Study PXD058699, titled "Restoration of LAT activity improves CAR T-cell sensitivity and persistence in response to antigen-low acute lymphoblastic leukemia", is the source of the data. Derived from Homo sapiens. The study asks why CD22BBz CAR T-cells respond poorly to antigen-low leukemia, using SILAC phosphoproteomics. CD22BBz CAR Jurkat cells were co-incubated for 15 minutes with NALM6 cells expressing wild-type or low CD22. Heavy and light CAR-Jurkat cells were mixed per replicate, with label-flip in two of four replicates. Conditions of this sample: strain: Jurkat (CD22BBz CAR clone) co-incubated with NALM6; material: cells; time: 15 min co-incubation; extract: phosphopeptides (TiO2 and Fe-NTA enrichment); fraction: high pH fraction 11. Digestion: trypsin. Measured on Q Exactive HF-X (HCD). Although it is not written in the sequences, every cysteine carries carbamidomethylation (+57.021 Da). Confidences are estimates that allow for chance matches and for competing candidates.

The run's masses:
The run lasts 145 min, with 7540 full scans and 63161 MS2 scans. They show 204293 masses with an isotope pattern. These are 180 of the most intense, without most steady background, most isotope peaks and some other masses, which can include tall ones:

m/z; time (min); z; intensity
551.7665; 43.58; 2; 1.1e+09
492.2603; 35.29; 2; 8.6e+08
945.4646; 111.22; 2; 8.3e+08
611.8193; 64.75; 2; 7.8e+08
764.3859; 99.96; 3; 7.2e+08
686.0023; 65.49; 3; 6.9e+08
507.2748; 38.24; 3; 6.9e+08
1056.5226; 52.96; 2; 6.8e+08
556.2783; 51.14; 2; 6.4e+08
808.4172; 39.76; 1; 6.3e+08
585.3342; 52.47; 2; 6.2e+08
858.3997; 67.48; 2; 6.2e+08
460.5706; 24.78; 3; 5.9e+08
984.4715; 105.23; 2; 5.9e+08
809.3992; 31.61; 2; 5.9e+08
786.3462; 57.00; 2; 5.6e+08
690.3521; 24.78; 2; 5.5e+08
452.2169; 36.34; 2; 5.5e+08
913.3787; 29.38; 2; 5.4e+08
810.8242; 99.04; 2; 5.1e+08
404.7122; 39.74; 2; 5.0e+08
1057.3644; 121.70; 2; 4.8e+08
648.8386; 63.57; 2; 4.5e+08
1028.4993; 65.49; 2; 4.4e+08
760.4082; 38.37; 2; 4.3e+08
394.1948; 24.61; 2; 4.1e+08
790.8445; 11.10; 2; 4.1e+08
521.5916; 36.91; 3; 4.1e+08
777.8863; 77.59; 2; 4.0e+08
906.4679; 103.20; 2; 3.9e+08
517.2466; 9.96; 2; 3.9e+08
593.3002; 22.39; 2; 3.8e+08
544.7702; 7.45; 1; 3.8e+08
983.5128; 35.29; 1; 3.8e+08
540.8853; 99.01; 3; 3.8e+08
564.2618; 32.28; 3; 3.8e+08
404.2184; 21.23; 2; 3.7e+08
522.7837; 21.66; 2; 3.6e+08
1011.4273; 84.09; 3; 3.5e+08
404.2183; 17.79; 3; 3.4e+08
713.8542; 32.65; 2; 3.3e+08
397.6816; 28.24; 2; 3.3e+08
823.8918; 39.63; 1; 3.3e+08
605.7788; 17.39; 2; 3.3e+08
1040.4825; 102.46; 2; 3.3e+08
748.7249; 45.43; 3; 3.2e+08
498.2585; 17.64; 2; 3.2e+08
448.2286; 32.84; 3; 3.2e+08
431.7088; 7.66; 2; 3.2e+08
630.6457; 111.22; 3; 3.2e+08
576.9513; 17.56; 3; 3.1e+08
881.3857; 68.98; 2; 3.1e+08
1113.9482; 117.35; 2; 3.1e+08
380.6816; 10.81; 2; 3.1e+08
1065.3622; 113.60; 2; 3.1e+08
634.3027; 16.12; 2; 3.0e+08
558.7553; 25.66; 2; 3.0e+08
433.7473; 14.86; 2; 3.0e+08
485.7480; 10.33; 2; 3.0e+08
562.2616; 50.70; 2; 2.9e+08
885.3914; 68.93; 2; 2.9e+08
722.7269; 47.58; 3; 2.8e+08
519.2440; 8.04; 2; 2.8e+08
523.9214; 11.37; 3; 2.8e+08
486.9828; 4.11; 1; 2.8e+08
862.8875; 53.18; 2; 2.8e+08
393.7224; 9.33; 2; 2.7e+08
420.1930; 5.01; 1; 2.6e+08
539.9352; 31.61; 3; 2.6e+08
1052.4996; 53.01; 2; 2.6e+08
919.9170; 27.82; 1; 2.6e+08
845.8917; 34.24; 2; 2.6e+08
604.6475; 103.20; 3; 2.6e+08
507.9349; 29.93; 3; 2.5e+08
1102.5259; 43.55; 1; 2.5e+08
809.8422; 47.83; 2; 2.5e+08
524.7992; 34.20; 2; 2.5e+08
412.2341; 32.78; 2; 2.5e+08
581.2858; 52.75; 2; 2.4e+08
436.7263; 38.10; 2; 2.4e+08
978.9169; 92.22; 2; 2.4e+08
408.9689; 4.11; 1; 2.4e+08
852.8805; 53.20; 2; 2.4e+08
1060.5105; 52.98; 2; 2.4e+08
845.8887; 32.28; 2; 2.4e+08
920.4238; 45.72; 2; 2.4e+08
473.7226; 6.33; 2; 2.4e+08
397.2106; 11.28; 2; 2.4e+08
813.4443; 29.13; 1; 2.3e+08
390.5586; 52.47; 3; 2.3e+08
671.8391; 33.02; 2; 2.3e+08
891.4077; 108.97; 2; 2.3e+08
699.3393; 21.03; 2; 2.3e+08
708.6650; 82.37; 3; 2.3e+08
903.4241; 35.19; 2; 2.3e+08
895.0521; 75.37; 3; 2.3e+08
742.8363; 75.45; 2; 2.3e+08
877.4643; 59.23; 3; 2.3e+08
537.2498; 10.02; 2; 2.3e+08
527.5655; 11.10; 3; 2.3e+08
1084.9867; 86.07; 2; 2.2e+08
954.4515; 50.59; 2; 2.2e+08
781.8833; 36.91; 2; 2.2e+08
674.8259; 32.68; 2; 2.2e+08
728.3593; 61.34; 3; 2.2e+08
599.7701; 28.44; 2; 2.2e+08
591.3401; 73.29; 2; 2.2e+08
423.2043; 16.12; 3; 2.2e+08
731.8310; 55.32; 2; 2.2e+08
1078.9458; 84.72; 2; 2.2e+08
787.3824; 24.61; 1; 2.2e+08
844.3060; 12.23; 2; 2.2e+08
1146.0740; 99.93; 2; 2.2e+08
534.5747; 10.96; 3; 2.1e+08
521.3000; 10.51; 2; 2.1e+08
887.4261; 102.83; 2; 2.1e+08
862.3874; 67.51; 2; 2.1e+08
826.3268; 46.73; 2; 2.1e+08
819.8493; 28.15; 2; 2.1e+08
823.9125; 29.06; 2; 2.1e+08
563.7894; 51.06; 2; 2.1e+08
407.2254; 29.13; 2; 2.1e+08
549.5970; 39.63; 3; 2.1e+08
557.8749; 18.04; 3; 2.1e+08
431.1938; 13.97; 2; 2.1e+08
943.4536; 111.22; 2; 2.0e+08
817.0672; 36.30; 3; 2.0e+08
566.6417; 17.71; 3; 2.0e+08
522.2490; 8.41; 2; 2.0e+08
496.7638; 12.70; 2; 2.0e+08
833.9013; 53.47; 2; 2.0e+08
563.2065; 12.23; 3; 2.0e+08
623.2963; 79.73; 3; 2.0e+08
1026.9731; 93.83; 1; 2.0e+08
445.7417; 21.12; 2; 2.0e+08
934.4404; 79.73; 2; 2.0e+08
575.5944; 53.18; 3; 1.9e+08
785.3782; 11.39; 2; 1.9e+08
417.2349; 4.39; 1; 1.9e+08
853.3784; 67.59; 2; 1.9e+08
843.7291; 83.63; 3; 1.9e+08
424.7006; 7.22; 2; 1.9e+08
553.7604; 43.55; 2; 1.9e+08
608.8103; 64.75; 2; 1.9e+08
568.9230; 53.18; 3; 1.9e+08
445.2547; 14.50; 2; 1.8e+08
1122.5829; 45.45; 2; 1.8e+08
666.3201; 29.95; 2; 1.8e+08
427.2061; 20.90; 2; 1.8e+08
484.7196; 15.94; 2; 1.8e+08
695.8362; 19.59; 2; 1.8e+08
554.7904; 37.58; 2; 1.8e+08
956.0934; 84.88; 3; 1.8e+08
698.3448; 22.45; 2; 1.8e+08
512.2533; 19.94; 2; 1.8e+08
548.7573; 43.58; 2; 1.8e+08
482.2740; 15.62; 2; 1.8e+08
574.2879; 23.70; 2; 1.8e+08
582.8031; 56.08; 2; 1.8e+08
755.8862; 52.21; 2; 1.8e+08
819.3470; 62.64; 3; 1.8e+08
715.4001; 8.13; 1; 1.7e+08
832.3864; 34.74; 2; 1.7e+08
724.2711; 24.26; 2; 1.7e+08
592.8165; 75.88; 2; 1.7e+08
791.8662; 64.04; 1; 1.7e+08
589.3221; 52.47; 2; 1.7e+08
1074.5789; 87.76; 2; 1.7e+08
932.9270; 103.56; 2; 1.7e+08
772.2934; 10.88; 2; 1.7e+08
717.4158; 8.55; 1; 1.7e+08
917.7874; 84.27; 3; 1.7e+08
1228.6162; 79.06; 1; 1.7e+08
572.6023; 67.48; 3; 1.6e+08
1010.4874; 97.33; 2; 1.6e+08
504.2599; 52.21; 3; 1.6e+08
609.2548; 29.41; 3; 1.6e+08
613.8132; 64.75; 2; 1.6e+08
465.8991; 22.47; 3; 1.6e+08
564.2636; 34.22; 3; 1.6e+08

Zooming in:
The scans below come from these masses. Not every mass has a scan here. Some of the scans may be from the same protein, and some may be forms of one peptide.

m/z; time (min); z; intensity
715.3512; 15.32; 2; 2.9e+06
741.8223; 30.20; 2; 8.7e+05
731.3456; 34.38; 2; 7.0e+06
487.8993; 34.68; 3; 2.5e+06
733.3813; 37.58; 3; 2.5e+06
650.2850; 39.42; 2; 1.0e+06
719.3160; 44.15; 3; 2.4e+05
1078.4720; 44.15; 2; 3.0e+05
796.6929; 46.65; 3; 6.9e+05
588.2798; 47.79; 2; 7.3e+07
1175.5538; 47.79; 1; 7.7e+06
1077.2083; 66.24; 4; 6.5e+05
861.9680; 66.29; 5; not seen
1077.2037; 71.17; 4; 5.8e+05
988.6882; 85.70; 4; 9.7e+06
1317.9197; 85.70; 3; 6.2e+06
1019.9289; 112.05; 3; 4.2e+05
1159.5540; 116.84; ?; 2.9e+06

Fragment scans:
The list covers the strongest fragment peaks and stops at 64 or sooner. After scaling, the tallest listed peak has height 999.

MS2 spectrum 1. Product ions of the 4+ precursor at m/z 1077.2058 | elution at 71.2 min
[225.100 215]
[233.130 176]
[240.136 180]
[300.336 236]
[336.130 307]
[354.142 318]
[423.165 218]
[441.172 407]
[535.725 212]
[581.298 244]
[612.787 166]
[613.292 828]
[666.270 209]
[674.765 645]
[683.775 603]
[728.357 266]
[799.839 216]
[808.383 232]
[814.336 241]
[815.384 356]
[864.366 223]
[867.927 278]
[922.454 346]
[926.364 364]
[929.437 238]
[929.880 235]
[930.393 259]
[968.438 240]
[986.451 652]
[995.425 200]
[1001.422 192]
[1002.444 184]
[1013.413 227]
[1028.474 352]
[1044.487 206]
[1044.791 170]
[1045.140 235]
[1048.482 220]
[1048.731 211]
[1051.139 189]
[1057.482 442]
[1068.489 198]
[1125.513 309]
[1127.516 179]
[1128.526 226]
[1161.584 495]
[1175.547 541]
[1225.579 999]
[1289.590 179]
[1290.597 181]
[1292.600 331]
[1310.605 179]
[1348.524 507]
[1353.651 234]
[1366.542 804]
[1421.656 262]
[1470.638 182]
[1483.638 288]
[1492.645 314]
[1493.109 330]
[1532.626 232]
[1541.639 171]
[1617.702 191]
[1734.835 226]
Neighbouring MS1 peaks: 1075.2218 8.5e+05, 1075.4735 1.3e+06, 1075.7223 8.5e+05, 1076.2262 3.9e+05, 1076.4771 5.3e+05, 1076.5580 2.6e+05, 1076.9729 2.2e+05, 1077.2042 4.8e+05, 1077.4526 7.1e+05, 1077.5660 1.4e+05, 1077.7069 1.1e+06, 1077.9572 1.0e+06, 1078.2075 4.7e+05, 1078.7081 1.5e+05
Top candidate: ESHSPYYHSYDPYYS(ph)PSYMHPGQVGAPAAGNSGSTQGM(ox)K(+4) - high, 90%
Annotation:
* 225.100 = int(SH)
* 240.136 = int(APA)
* 336.130 = b3-H2O
* 354.142 = b3
* 423.165 = b4-H2O
* 441.172 = b4
* 535.725 = b9-H2O++
* 581.298 = y13-CH4SO++
* 613.292 = y13++
* 674.765 = b11-H2O++
* 683.775 = b11++
* 728.357 = y7
* 815.384 = y8
* 864.366 = b7
* 867.927 = y19++
* 922.454 = y10-CH4SO
* 929.437 = y9
* 929.880 = b15-H3PO4++
* 968.438 = y10-H2O
* 986.451 = y10
* 1001.422 = b8
* 1057.482 = y11
* 1128.526 = y12
* 1161.584 = y13-CH4SO
* 1175.547 = y24++
* 1225.579 = y13
* 1348.524 = b11-H2O
* 1353.651 = y15
* 1366.542 = b11
* 1421.656 = y28-H3PO4++
* 1470.638 = y28++
* 1532.626 = b26-NH3++
* 1734.835 = y19

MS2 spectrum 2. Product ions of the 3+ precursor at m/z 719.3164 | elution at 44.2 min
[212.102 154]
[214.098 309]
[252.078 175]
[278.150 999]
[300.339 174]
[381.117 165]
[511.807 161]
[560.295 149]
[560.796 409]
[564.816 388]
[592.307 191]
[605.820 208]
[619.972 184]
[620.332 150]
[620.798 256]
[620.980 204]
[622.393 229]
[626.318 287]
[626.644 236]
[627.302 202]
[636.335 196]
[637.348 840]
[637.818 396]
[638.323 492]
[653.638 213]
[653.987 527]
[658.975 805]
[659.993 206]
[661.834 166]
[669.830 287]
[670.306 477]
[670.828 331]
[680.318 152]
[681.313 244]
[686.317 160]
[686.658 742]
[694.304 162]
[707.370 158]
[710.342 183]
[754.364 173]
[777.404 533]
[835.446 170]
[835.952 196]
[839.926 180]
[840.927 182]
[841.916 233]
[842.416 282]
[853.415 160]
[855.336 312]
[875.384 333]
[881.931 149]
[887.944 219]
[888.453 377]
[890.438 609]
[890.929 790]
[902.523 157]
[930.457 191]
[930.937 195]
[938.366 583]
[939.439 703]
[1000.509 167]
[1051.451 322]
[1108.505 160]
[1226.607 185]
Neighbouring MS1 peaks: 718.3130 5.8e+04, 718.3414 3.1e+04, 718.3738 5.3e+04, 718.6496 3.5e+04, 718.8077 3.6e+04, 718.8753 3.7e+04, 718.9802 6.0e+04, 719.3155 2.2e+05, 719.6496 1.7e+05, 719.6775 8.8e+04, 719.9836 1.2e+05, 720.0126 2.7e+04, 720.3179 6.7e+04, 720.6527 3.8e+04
Top candidate: T(ph)PPNCAAEDIK(+4)AS(ph)PSSTNK(+4) - high, 90%
Annotation:
* 278.150 = b3-H3PO4
* 511.807 = y10-H3PO4++
* 560.796 = y10++
* 637.348 = y6
* 658.975 = y18+++
* 686.658 = parent-H3PO4+++
* 694.304 = b7-H3PO4
* 777.404 = y8-H3PO4
* 841.916 = y16-H3PO4++
* 842.416 = y16-H3PO4++ 13C
* 875.384 = y8
* 890.438 = y17-H3PO4++
* 938.366 = b9-H3PO4
* 939.439 = y17++
* 1051.451 = b10-H3PO4

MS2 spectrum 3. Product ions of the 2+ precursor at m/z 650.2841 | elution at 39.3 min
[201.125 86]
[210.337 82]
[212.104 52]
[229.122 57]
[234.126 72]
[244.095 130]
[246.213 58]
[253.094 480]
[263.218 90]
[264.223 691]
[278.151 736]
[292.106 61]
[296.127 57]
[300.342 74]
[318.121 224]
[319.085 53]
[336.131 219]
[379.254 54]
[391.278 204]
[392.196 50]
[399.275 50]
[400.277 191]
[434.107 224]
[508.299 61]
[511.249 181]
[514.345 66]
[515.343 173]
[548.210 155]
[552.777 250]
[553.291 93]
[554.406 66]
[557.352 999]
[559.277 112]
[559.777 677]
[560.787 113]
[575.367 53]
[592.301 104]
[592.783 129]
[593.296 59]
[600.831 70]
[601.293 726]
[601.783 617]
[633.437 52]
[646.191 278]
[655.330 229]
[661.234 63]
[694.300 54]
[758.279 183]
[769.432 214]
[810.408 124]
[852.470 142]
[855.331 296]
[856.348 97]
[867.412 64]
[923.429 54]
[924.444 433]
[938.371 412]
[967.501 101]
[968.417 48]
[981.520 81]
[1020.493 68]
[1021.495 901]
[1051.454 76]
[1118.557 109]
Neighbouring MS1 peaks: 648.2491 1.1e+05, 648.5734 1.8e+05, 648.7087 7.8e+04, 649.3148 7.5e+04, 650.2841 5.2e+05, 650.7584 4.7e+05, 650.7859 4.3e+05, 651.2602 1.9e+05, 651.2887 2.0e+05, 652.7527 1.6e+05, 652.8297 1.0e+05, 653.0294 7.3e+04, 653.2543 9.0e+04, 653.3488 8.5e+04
Top candidate: T(ph)PPNCAAEDIK(+4) - very high, 99%
Annotation:
* 201.125 = int(DI-CO)
* 212.104 = int(PN)
* 229.122 = int(DI)
* 246.213 = y2-H2O
* 264.223 = y2
* 278.151 = b3-H3PO4
* 379.254 = y3
* 392.196 = b4-H3PO4
* 508.299 = y4
* 511.249 = y9++
* 559.777 = y10++
* 601.293 = parent-H3PO4++
* 694.300 = b7-H3PO4
* 810.408 = y7
* 924.444 = y8
* 938.371 = b9-H3PO4
* 1021.495 = y9
* 1051.454 = b10-H3PO4
* 1118.557 = y10

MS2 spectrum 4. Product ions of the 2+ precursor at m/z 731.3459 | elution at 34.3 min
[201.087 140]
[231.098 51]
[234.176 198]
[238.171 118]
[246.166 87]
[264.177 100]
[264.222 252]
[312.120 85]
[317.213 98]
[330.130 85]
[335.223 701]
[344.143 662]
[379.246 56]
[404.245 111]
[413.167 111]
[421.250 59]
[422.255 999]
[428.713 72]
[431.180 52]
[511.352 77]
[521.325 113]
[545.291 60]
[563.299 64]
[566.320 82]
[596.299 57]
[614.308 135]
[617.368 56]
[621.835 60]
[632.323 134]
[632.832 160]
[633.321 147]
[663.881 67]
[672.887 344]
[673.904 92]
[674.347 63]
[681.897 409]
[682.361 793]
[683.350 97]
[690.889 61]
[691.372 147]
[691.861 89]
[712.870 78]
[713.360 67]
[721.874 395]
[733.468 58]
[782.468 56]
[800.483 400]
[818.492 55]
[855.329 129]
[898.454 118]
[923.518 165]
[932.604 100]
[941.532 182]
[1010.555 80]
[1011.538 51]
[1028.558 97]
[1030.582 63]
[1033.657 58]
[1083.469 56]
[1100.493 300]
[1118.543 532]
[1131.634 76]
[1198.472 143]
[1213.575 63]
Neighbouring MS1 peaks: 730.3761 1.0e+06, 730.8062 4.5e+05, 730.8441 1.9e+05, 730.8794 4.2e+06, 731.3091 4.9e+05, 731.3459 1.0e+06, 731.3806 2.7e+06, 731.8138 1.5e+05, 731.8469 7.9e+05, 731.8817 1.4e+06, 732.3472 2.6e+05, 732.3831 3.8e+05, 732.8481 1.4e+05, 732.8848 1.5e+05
Relative to scan 3, this peptide measures about 162.12 Da heavier. Shared peaks include that scan's y2, y3 and y10.
Top candidate: R(+6)T(ph)PPNCAAEDIK(+4) - moderate, 70%
Annotation:
* 246.166 = b2-H3PO4
* 264.222 = y2
* 344.143 = b2
* 379.246 = y3
* 428.713 = b8-H3PO4++
* 682.361 = parent-H3PO4++
* 1100.493 = b10-H3PO4
* 1118.543 = y10
* 1198.472 = b10
* 1213.575 = b11-H3PO4

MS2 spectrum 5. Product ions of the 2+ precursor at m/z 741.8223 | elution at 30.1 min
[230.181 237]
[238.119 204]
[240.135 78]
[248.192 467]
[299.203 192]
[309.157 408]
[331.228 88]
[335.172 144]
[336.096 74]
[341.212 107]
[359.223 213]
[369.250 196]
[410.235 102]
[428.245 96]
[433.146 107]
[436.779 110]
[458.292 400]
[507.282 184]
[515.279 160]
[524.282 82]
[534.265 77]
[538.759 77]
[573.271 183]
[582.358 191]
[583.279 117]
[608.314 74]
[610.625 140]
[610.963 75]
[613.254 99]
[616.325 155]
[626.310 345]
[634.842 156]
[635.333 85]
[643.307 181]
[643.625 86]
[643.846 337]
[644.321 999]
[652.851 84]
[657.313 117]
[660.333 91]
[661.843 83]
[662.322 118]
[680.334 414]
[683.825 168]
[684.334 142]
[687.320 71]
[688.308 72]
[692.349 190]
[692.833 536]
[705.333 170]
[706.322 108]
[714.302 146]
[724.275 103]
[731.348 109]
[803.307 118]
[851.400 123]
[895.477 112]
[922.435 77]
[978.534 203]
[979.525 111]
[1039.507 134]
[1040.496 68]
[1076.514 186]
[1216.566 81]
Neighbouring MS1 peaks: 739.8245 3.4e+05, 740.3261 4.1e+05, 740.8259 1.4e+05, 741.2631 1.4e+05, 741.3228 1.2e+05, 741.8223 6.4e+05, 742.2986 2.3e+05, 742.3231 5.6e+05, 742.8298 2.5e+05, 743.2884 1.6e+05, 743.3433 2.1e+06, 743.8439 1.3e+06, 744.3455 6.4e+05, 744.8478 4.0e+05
Top candidate: APAS(ph)PGAGNPPGT(ph)PK(+4) - very high, 99%
Annotation:
* 230.181 = y2-H2O
* 240.135 = b3
* 248.192 = y2
* 309.157 = b4-H3PO4
* 331.228 = y3-H3PO4
* 336.096 = int(PAS(ph))
* 433.146 = int(PAS(ph)P)
* 534.265 = b7-H3PO4
* 538.759 = y11++
* 573.271 = y12-H3PO4++
* 582.358 = y6-H3PO4
* 583.279 = y5
* 613.254 = y12-H2O++
* 657.313 = y14-H3PO4++
* 662.322 = y6-H2O
* 680.334 = y6
* 692.833 = parent-H3PO4++
* 705.333 = b9-H3PO4
* 803.307 = b9
* 851.400 = y8
* 922.435 = y9
* 978.534 = y11-H3PO4
* 1076.514 = y11
* 1216.566 = y13-H3PO4

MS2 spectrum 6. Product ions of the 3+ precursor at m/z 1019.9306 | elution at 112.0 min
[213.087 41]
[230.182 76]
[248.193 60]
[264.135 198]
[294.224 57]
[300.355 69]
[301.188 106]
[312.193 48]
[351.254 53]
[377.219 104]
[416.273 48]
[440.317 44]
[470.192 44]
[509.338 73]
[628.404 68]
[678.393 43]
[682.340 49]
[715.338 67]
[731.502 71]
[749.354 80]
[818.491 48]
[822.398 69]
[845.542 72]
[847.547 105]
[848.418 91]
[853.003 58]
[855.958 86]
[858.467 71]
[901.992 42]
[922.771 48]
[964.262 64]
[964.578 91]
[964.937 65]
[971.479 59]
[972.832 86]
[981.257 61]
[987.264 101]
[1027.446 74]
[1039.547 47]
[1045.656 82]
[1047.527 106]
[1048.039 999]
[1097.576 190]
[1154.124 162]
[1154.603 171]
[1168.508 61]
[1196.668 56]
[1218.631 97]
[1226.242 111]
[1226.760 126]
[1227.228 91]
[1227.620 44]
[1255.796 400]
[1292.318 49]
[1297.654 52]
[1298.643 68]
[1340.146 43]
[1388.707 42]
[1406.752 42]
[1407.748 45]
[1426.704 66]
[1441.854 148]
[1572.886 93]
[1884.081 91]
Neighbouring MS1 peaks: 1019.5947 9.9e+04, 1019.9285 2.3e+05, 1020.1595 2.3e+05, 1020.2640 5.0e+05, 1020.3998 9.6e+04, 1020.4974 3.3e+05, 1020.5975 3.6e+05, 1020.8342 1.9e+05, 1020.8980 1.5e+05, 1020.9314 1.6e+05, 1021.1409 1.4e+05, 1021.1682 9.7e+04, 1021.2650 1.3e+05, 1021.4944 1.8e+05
Top candidate: S(ph)PPLK(+4)PIQPK(+4)PTIMGEPITVNPALVSLK(+4) - high, 90%
Annotation:
* 264.135 = b3-H3PO4
* 312.193 = int(PTI)
* 351.254 = y3
* 377.219 = b4-H3PO4
* 440.317 = int(PPLK(+4))
* 509.338 = b5-H3PO4
* 628.404 = y12++
* 678.393 = b12-NH3++
* 731.502 = y7
* 845.542 = y8
* 847.547 = b8-H3PO4
* 853.003 = b16-H3PO4++
* 901.992 = b16++
* 964.262 = y27+++
* 987.264 = parent-H3PO4+++
* 1045.656 = y10
* 1226.242 = y23++
* 1255.796 = y12
* 1441.854 = y14
* 1572.886 = y15
* 1884.081 = y18

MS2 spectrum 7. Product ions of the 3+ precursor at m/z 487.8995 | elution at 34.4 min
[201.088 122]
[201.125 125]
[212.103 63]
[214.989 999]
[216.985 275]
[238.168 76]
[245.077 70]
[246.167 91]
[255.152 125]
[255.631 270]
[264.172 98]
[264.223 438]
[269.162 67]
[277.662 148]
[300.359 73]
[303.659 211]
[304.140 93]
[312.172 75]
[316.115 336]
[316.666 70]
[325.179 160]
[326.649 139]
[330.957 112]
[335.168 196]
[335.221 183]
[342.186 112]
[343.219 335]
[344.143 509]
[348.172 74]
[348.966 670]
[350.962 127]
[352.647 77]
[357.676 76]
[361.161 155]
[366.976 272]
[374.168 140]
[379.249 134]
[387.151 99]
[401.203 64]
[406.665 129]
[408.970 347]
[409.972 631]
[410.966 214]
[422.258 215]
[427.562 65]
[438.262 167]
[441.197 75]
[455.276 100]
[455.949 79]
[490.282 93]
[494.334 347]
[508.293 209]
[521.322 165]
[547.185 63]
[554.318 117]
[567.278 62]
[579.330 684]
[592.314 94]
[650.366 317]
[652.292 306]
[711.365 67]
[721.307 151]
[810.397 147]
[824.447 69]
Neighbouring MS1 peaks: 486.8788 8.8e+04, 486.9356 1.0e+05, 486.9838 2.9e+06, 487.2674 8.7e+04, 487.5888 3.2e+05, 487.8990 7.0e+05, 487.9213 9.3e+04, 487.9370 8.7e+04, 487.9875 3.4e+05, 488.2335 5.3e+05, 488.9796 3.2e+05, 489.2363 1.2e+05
Compared with scan 3, this peptide measures about 162.12 Da heavier. Shared peaks include that scan's y2, y3, y4 and y7.
Top candidate: R(+6)T(ph)PPNCAAEDIK(+4) - very high, 99%
Annotation:
* 246.167 = b2-H3PO4
* 264.223 = y2
* 277.662 = b5-H3PO4++
* 316.115 = int(AED)
* 326.649 = b5++
* 343.219 = b3-H3PO4
* 344.143 = b2
* 357.676 = b6-H3PO4++
* 379.249 = y3
* 387.151 = int(AAED)
* 406.665 = b6++
* 441.197 = b3
* 490.282 = y4-H2O
* 508.293 = y4
* 554.318 = b5-H3PO4
* 579.330 = y5
* 650.366 = y6
* 652.292 = b5
* 810.397 = y7

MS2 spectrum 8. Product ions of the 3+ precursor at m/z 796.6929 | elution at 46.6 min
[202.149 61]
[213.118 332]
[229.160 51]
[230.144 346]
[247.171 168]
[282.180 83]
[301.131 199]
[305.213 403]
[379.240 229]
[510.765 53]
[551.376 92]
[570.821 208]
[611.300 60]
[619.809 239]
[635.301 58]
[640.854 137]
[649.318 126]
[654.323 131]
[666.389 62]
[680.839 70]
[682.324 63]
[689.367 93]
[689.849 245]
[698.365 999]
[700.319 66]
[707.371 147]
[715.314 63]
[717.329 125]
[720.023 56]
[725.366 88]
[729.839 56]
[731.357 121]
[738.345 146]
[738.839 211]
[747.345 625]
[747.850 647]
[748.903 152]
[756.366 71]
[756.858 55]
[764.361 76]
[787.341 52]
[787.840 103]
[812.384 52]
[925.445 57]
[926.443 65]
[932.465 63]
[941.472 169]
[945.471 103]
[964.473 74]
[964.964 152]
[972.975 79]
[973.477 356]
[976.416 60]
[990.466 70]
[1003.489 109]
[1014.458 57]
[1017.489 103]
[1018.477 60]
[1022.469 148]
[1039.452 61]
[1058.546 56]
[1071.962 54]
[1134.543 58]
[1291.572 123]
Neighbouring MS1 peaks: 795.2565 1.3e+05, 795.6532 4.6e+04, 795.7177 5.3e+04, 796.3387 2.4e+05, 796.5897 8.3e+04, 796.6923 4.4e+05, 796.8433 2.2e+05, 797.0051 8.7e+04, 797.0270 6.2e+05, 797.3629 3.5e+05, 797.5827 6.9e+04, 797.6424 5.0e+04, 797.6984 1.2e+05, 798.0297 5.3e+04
Top candidate: NK(+4)PPM(ox)ELDLNS(ph)S(ph)SEDNK(+4)PGK(+4) - very low, 30%; else NK(+4)PPM(ox)ELDLNSS(ph)S(ph)EDNK(+4)PGK(+4) - very low, 30%; else NK(+4)PPM(ox)ELDLNS(ph)SS(ph)EDNK(+4)PGK(+4) - very low, 25%
Positional isomers that this scan does not fully resolve.
Annotation, assuming the first:
* 229.160 = b2-H2O
* 230.144 = b2-NH3
* 247.171 = b2
* 305.213 = y3
* 551.376 = y5
* 700.319 = b6-NH3
* 945.471 = b8
* 1022.469 = y18-H3PO4++
* 1058.546 = b9

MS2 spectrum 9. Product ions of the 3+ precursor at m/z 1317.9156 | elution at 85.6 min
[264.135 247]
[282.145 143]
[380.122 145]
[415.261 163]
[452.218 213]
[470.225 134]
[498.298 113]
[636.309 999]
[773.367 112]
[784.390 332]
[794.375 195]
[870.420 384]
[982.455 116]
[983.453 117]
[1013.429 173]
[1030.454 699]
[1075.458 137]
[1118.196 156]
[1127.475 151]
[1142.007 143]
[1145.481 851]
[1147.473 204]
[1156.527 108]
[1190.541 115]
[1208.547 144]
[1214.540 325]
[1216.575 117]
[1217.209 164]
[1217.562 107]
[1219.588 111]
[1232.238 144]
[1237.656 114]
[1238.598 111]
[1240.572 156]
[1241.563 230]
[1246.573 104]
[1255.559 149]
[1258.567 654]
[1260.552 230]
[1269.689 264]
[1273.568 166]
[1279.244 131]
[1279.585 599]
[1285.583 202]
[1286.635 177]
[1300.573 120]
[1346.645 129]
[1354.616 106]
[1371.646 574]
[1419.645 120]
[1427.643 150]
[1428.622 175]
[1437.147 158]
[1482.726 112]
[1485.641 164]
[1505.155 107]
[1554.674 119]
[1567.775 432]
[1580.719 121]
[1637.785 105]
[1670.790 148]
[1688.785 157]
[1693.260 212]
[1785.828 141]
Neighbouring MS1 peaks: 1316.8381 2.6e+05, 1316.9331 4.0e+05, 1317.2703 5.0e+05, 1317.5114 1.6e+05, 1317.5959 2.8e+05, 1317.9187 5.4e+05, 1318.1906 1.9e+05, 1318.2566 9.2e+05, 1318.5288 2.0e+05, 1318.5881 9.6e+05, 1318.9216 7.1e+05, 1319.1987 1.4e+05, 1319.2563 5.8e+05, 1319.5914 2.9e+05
Top candidate: STPTT(ph)PQGK(+4)PETTFLDQGCSS(ph)PVLIDCPHPNCNK(+4) - very low, 35%; else ST(ph)PTTPQGK(+4)PETTFLDQGCSS(ph)PVLIDCPHPNCNK(+4) - very low, 25%; else STPT(ph)TPQGK(+4)PETTFLDQGCSS(ph)PVLIDCPHPNCNK(+4) - very low, 10%; else S(ph)TPTTPQGK(+4)PETTFLDQGCSS(ph)PVLIDCPHPNCNK(+4) - very low, 5%
Positional isomers that this scan does not fully resolve.
Annotation, assuming the first:
* 380.122 = int(PTT(ph))
* 415.261 = int(PQGK(+4))
* 470.225 = b5-H3PO4
* 636.309 = y5
* 773.367 = y6
* 784.390 = y13++
* 870.420 = y7
* 982.455 = b9
* 983.453 = b9 13C
* 1013.429 = y8-NH3
* 1030.454 = y8
* 1075.458 = y18-NH3++
* 1127.475 = y9-H2O
* 1145.481 = y9
* 1190.541 = b11-H2O
* 1208.547 = b11
* 1258.567 = y10
* 1354.616 = y11-NH3
* 1371.646 = y11
* 1428.622 = y24-NH3++
* 1485.641 = y25++
* 1567.775 = y13
* 1670.790 = b15
* 1785.828 = b16

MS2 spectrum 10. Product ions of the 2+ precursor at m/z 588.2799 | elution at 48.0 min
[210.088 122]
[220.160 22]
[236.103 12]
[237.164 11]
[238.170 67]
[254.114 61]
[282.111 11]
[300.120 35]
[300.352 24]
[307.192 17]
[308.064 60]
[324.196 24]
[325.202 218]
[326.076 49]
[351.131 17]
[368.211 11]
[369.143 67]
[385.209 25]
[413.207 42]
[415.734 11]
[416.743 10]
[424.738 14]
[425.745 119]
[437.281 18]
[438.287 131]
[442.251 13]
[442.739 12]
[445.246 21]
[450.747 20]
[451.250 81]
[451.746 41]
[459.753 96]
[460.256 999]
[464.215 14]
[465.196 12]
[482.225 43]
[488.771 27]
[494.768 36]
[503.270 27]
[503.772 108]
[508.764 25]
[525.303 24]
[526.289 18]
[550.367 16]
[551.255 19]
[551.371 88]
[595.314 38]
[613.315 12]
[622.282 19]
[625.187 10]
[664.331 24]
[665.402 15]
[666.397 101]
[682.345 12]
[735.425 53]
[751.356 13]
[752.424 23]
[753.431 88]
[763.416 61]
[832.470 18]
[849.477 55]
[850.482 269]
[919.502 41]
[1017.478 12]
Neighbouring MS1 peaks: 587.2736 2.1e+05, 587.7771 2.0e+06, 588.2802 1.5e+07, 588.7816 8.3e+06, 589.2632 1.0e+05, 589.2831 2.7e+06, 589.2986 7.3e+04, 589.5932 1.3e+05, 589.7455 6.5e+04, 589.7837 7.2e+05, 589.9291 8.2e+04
Top candidate: ASS(ph)PSDIISSK(+4) - very high, 99%
Annotation:
* 220.160 = y2-H2O
* 238.170 = y2
* 282.111 = int(PSD-H2O)
* 300.120 = int(PSD)
* 307.192 = y3-H2O
* 308.064 = b3-H2O
* 325.202 = y3
* 326.076 = b3
* 368.211 = y7-H2O++
* 413.207 = int(PSDI)
* 416.743 = y8-H2O++
* 425.745 = y8++
* 438.287 = y4
* 460.256 = y9-H3PO4++
* 503.772 = y10-H3PO4++
* 526.289 = int(PSDII)
* 551.371 = y5
* 613.315 = int(PSDIIS)
* 625.187 = b6
* 666.397 = y6
* 735.425 = y7-H2O
* 753.431 = y7
* 832.470 = y8-H2O
* 850.482 = y8
* 919.502 = y9-H3PO4
* 1017.478 = y9

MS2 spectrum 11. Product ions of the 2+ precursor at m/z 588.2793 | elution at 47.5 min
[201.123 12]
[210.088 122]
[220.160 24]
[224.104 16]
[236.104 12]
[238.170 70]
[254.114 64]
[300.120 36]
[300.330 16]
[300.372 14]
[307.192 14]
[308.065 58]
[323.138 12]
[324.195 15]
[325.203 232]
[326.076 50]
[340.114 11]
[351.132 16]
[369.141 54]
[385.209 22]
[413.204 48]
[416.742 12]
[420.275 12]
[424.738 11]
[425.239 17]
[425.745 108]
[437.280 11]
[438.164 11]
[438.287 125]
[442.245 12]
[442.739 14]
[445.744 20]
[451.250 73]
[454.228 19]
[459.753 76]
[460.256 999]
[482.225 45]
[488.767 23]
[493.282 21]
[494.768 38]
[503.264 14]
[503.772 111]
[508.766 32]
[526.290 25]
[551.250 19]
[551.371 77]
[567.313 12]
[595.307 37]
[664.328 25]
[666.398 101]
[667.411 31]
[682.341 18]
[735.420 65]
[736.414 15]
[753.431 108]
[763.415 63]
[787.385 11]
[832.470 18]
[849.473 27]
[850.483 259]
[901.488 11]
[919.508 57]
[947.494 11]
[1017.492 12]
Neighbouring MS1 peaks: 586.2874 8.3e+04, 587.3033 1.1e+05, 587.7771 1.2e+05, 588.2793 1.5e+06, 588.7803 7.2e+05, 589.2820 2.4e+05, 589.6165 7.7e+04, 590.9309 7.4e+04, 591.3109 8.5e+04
The same precursor as scan 10 and at about the same time. The peaks in common include that scan's y2, y3, y4, y5, y6, y7, y8 and y8++.
Top candidate: ASS(ph)PSDIISSK(+4) - very high, 99%
Annotation:
* 201.123 = int(IS)
* 220.160 = y2-H2O
* 238.170 = y2
* 300.120 = int(PSD)
* 307.192 = y3-H2O
* 308.065 = b3-H2O
* 325.203 = y3
* 326.076 = b3
* 413.204 = int(PSDI)
* 416.742 = y8-H2O++
* 420.275 = y4-H2O
* 425.745 = y8++
* 438.287 = y4
* 460.256 = y9-H3PO4++
* 503.772 = y10-H3PO4++
* 526.290 = int(PSDII)
* 551.371 = y5
* 666.398 = y6
* 735.420 = y7-H2O
* 753.431 = y7
* 832.470 = y8-H2O
* 850.483 = y8
* 919.508 = y9-H3PO4

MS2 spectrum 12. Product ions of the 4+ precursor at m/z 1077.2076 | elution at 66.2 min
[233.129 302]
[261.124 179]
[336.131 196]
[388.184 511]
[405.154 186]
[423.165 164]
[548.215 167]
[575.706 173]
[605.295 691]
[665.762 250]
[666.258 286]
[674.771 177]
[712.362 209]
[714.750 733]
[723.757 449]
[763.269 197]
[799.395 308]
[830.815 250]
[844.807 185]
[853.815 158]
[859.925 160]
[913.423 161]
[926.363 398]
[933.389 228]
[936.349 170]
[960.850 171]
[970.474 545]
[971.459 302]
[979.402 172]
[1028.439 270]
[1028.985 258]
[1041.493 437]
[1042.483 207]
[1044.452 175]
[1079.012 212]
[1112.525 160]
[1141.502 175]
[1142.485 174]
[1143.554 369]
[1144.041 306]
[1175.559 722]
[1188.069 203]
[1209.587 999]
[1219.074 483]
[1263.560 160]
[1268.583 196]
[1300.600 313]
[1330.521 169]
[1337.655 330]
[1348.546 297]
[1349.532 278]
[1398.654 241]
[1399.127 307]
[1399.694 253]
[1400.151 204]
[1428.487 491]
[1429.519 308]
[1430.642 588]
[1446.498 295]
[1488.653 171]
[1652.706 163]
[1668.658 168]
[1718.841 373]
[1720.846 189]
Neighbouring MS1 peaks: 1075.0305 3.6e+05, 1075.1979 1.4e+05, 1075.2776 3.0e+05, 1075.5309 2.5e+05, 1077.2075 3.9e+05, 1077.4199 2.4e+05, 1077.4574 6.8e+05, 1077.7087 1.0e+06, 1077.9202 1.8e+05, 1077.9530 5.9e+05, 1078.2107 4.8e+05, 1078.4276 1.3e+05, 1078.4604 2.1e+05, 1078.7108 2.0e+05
Top candidate: ESHS(ph)PYYHSYDPYYSPSYM(ox)HPGQVGAPAAGNSGSTQGMK(+4) - low, 55%; else ES(ph)HSPYYHSYDPYYSPSYM(ox)HPGQVGAPAAGNSGSTQGMK(+4) - very low, 20%; else ESHSPYYHS(ph)YDPYYSPSYM(ox)HPGQVGAPAAGNSGSTQGMK(+4) - very low, 5%
Positional isomers that this scan does not fully resolve.
Annotation, assuming the first:
* 233.129 = int(PY-CO)
* 261.124 = int(PY)
* 336.131 = b3-H2O
* 423.165 = b4-H3PO4
* 575.706 = b9-H2O++
* 605.295 = y13++
* 674.771 = b11-H3PO4++
* 712.362 = y7
* 714.750 = b11-H2O++
* 723.757 = b11++
* 763.269 = b12-H2O++
* 799.395 = y8
* 844.807 = b13-H2O++
* 853.815 = b13++
* 859.925 = y19++
* 913.423 = y9
* 970.474 = y10
* 1041.493 = y11
* 1112.525 = y12
* 1143.554 = y24-CH4SO++
* 1175.559 = y24++
* 1209.587 = y13
* 1219.074 = y25++
* 1300.600 = y26++
* 1337.655 = y15
* 1348.546 = b11-H3PO4
* 1398.654 = y28-CH4SO++
* 1428.487 = b11-H2O
* 1430.642 = y28++
* 1446.498 = b11
* 1668.658 = b29++
* 1718.841 = y19

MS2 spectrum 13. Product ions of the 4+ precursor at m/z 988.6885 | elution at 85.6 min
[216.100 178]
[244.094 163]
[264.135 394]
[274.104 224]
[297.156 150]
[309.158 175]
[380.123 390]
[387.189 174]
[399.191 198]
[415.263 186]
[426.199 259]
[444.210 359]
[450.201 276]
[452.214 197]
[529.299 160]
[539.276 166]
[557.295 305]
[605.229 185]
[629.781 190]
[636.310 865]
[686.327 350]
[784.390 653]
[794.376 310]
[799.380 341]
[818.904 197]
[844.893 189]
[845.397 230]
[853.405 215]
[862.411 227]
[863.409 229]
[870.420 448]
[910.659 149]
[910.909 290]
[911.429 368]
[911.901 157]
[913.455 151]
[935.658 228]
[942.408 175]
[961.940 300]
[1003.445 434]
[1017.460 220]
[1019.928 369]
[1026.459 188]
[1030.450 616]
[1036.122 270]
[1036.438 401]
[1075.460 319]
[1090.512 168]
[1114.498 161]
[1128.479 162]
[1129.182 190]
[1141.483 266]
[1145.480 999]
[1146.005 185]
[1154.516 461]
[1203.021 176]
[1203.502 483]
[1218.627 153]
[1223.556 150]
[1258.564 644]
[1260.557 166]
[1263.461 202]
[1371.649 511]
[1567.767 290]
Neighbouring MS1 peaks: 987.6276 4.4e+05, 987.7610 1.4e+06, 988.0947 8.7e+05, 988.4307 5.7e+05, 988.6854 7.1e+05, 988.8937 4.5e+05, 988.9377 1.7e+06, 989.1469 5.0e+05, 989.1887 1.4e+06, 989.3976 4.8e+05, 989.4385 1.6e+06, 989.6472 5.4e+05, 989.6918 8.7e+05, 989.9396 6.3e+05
Top candidate: STPTT(ph)PQGK(+4)PETTFLDQGCSS(ph)PVLIDCPHPNCNK(+4) - low, 40%; else STPTTPQGK(+4)PETT(ph)FLDQGCSS(ph)PVLIDCPHPNCNK(+4) - very low, 15%; else STPTTPQGK(+4)PET(ph)TFLDQGCSS(ph)PVLIDCPHPNCNK(+4) - very low, 15%; else ST(ph)PTTPQGK(+4)PETTFLDQGCSS(ph)PVLIDCPHPNCNK(+4) - very low, 10%
Positional isomers that this scan does not fully resolve.
Annotation, assuming the first:
* 380.123 = int(PTT(ph))
* 387.189 = b4
* 415.263 = int(PQGK(+4))
* 629.781 = y10++
* 636.310 = y5
* 686.327 = y11++
* 784.390 = y13++
* 818.904 = y14-H3PO4++
* 862.411 = y15-H3PO4++
* 870.420 = y7
* 1019.928 = y17++
* 1030.450 = y8
* 1141.483 = y19++
* 1145.480 = y9
* 1258.564 = y10
* 1371.649 = y11
* 1567.767 = y13

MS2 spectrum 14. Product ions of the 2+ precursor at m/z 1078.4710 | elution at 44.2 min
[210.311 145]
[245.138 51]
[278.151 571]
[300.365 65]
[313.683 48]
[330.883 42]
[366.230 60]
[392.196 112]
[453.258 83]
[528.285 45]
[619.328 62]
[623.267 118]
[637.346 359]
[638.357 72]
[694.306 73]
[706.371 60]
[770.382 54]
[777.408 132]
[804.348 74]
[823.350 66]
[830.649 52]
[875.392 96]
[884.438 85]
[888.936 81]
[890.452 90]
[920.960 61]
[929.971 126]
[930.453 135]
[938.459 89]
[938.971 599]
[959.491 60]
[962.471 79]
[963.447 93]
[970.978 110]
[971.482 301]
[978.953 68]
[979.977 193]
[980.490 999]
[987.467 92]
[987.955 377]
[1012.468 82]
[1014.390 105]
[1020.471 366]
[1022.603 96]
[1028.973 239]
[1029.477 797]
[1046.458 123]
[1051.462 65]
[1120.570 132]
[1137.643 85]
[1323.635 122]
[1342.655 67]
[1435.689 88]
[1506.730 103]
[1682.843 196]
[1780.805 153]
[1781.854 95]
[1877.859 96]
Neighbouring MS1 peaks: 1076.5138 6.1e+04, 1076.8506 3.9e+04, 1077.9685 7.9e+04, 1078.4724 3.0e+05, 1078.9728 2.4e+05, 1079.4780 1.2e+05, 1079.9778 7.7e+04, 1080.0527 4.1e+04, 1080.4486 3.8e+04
Compared with scan 3, the neutral mass is about 856.37 Da heavier. Moved by the same mass, divided by the ion's charge: scan 3's y8 to 1780.805 (y16 here), y9 to 1877.859 (y17 here), y10++ to 987.955 (y18++ here).
Top candidate: T(ph)PPNCAAEDIK(+4)AS(ph)PSSTNK(+4) - very high, 99%
Annotation:
* 278.151 = b3-H3PO4
* 366.230 = y3
* 392.196 = b4-H3PO4
* 453.258 = y4
* 619.328 = y6-H2O
* 623.267 = b6-H3PO4
* 637.346 = y6
* 694.306 = b7-H3PO4
* 706.371 = y7-H3PO4
* 777.408 = y8-H3PO4
* 804.348 = y7
* 823.350 = b8-H3PO4
* 875.392 = y8
* 890.452 = y17-H3PO4++
* 938.971 = y18-H3PO4++
* 978.953 = y18-H2O++
* 987.955 = y18++
* 1022.603 = y10-H3PO4
* 1029.477 = parent-H3PO4++
* 1051.462 = b10-H3PO4
* 1120.570 = y10
* 1137.643 = y11-H3PO4
* 1435.689 = y13
* 1506.730 = y14
* 1682.843 = y16-H3PO4
* 1780.805 = y16
* 1877.859 = y17

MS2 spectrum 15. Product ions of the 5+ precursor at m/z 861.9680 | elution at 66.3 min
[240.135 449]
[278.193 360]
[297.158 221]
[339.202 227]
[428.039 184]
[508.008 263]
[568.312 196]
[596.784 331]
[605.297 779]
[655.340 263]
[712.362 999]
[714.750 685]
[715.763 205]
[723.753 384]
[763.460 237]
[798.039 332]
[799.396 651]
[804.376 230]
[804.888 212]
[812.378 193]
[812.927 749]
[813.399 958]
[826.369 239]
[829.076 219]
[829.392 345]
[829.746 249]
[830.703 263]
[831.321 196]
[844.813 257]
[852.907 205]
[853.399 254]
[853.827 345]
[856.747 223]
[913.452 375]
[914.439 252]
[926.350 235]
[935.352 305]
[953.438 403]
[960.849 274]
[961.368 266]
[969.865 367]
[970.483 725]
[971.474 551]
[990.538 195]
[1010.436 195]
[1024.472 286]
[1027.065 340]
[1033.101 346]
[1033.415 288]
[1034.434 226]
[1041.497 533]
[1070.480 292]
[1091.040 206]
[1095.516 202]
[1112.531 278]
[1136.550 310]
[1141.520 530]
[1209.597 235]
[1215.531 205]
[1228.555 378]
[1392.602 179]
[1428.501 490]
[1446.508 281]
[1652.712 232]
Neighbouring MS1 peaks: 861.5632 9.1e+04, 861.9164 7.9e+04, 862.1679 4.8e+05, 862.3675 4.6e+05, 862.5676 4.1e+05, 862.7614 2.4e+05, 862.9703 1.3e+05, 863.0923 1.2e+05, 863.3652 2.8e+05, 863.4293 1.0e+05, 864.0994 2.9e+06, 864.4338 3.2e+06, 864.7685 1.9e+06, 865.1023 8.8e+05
Top candidate: ESHSPY(ph)YHSYDPYYSPSYM(ox)HPGQVGAPAAGNSGSTQGMK(+4) - very low, 35%; else ESHSPYY(ph)HSYDPYYSPSYM(ox)HPGQVGAPAAGNSGSTQGMK(+4) - very low, 30%; else ESHS(ph)PYYHSYDPYYSPSYM(ox)HPGQVGAPAAGNSGSTQGMK(+4) - very low, 15%
Positional isomers that this scan does not fully resolve.
Annotation, assuming the first:
* 240.135 = int(APA)
* 297.158 = int(GAPA)
* 339.202 = y3
* 568.312 = y5
* 596.784 = y13-NH3++
* 605.297 = y13++
* 655.340 = y6
* 712.362 = y7
* 714.750 = b11-H2O++
* 723.753 = b11++
* 799.396 = y8
* 844.813 = b13-H2O++
* 853.827 = b13++
* 913.452 = y9
* 926.350 = b14-H2O++
* 935.352 = b14++
* 953.438 = y10-NH3
* 969.865 = b15-H2O++
* 1024.472 = y11-NH3
* 1033.101 = b26+++
* 1041.497 = y11
* 1095.516 = y12-NH3
* 1112.531 = y12
* 1209.597 = y13
* 1428.501 = b11-H2O
* 1446.508 = b11

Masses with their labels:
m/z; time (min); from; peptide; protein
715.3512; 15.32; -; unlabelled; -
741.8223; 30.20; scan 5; APAS(ph)PGAGNPPGT(ph)PK(+4); ZNF608
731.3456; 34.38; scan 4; R(+6)T(ph)PPNCAAEDIK(+4) (uncertain); ZNF608, if the peptide is right
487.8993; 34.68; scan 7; R(+6)T(ph)PPNCAAEDIK(+4); ZNF608
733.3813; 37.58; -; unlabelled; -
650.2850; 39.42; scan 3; T(ph)PPNCAAEDIK(+4); ZNF608
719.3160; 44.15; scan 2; T(ph)PPNCAAEDIK(+4)AS(ph)PSSTNK(+4); ZNF608
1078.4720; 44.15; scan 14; T(ph)PPNCAAEDIK(+4)AS(ph)PSSTNK(+4); ZNF608
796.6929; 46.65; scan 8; NK(+4)PPM(ox)ELDLNS(ph)S(ph)SEDNK(+4)PGK(+4) (site uncertain); ZNF608
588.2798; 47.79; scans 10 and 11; ASS(ph)PSDIISSK(+4); ZNF608
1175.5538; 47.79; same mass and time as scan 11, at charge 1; ASS(ph)PSDIISSK(+4); ZNF608
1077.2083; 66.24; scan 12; ESHS(ph)PYYHSYDPYYSPSYM(ox)HPGQVGAPAAGNSGSTQGMK(+4) (uncertain); ZNF608, if the peptide is right
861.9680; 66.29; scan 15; ESHSPY(ph)YHSYDPYYSPSYM(ox)HPGQVGAPAAGNSGSTQGMK(+4) (only a guess); ZNF608, if the peptide is right
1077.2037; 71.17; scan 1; ESHSPYYHSYDPYYS(ph)PSYMHPGQVGAPAAGNSGSTQGM(ox)K(+4); ZNF608
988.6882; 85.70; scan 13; STPTT(ph)PQGK(+4)PETTFLDQGCSS(ph)PVLIDCPHPNCNK(+4) (only a guess); ZNF608, if the peptide is right
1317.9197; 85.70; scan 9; STPTT(ph)PQGK(+4)PETTFLDQGCSS(ph)PVLIDCPHPNCNK(+4) (only a guess); ZNF608, if the peptide is right
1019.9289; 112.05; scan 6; S(ph)PPLK(+4)PIQPK(+4)PTIMGEPITVNPALVSLK(+4); ZNF608
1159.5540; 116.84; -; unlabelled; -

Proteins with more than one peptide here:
- Scans 1, 2, 3, 5, 6, 7, 8, 10, 11 and 14: 8 peptides of Zinc finger protein 608 (ZNF608, Q9ULD9). These scans cover residues 480-499, 502-521, 624-638, 782-809, 962-972 and 991-1029 of its 1512 residues. Scans 4, 9, 12, 13 and 15 may belong here too.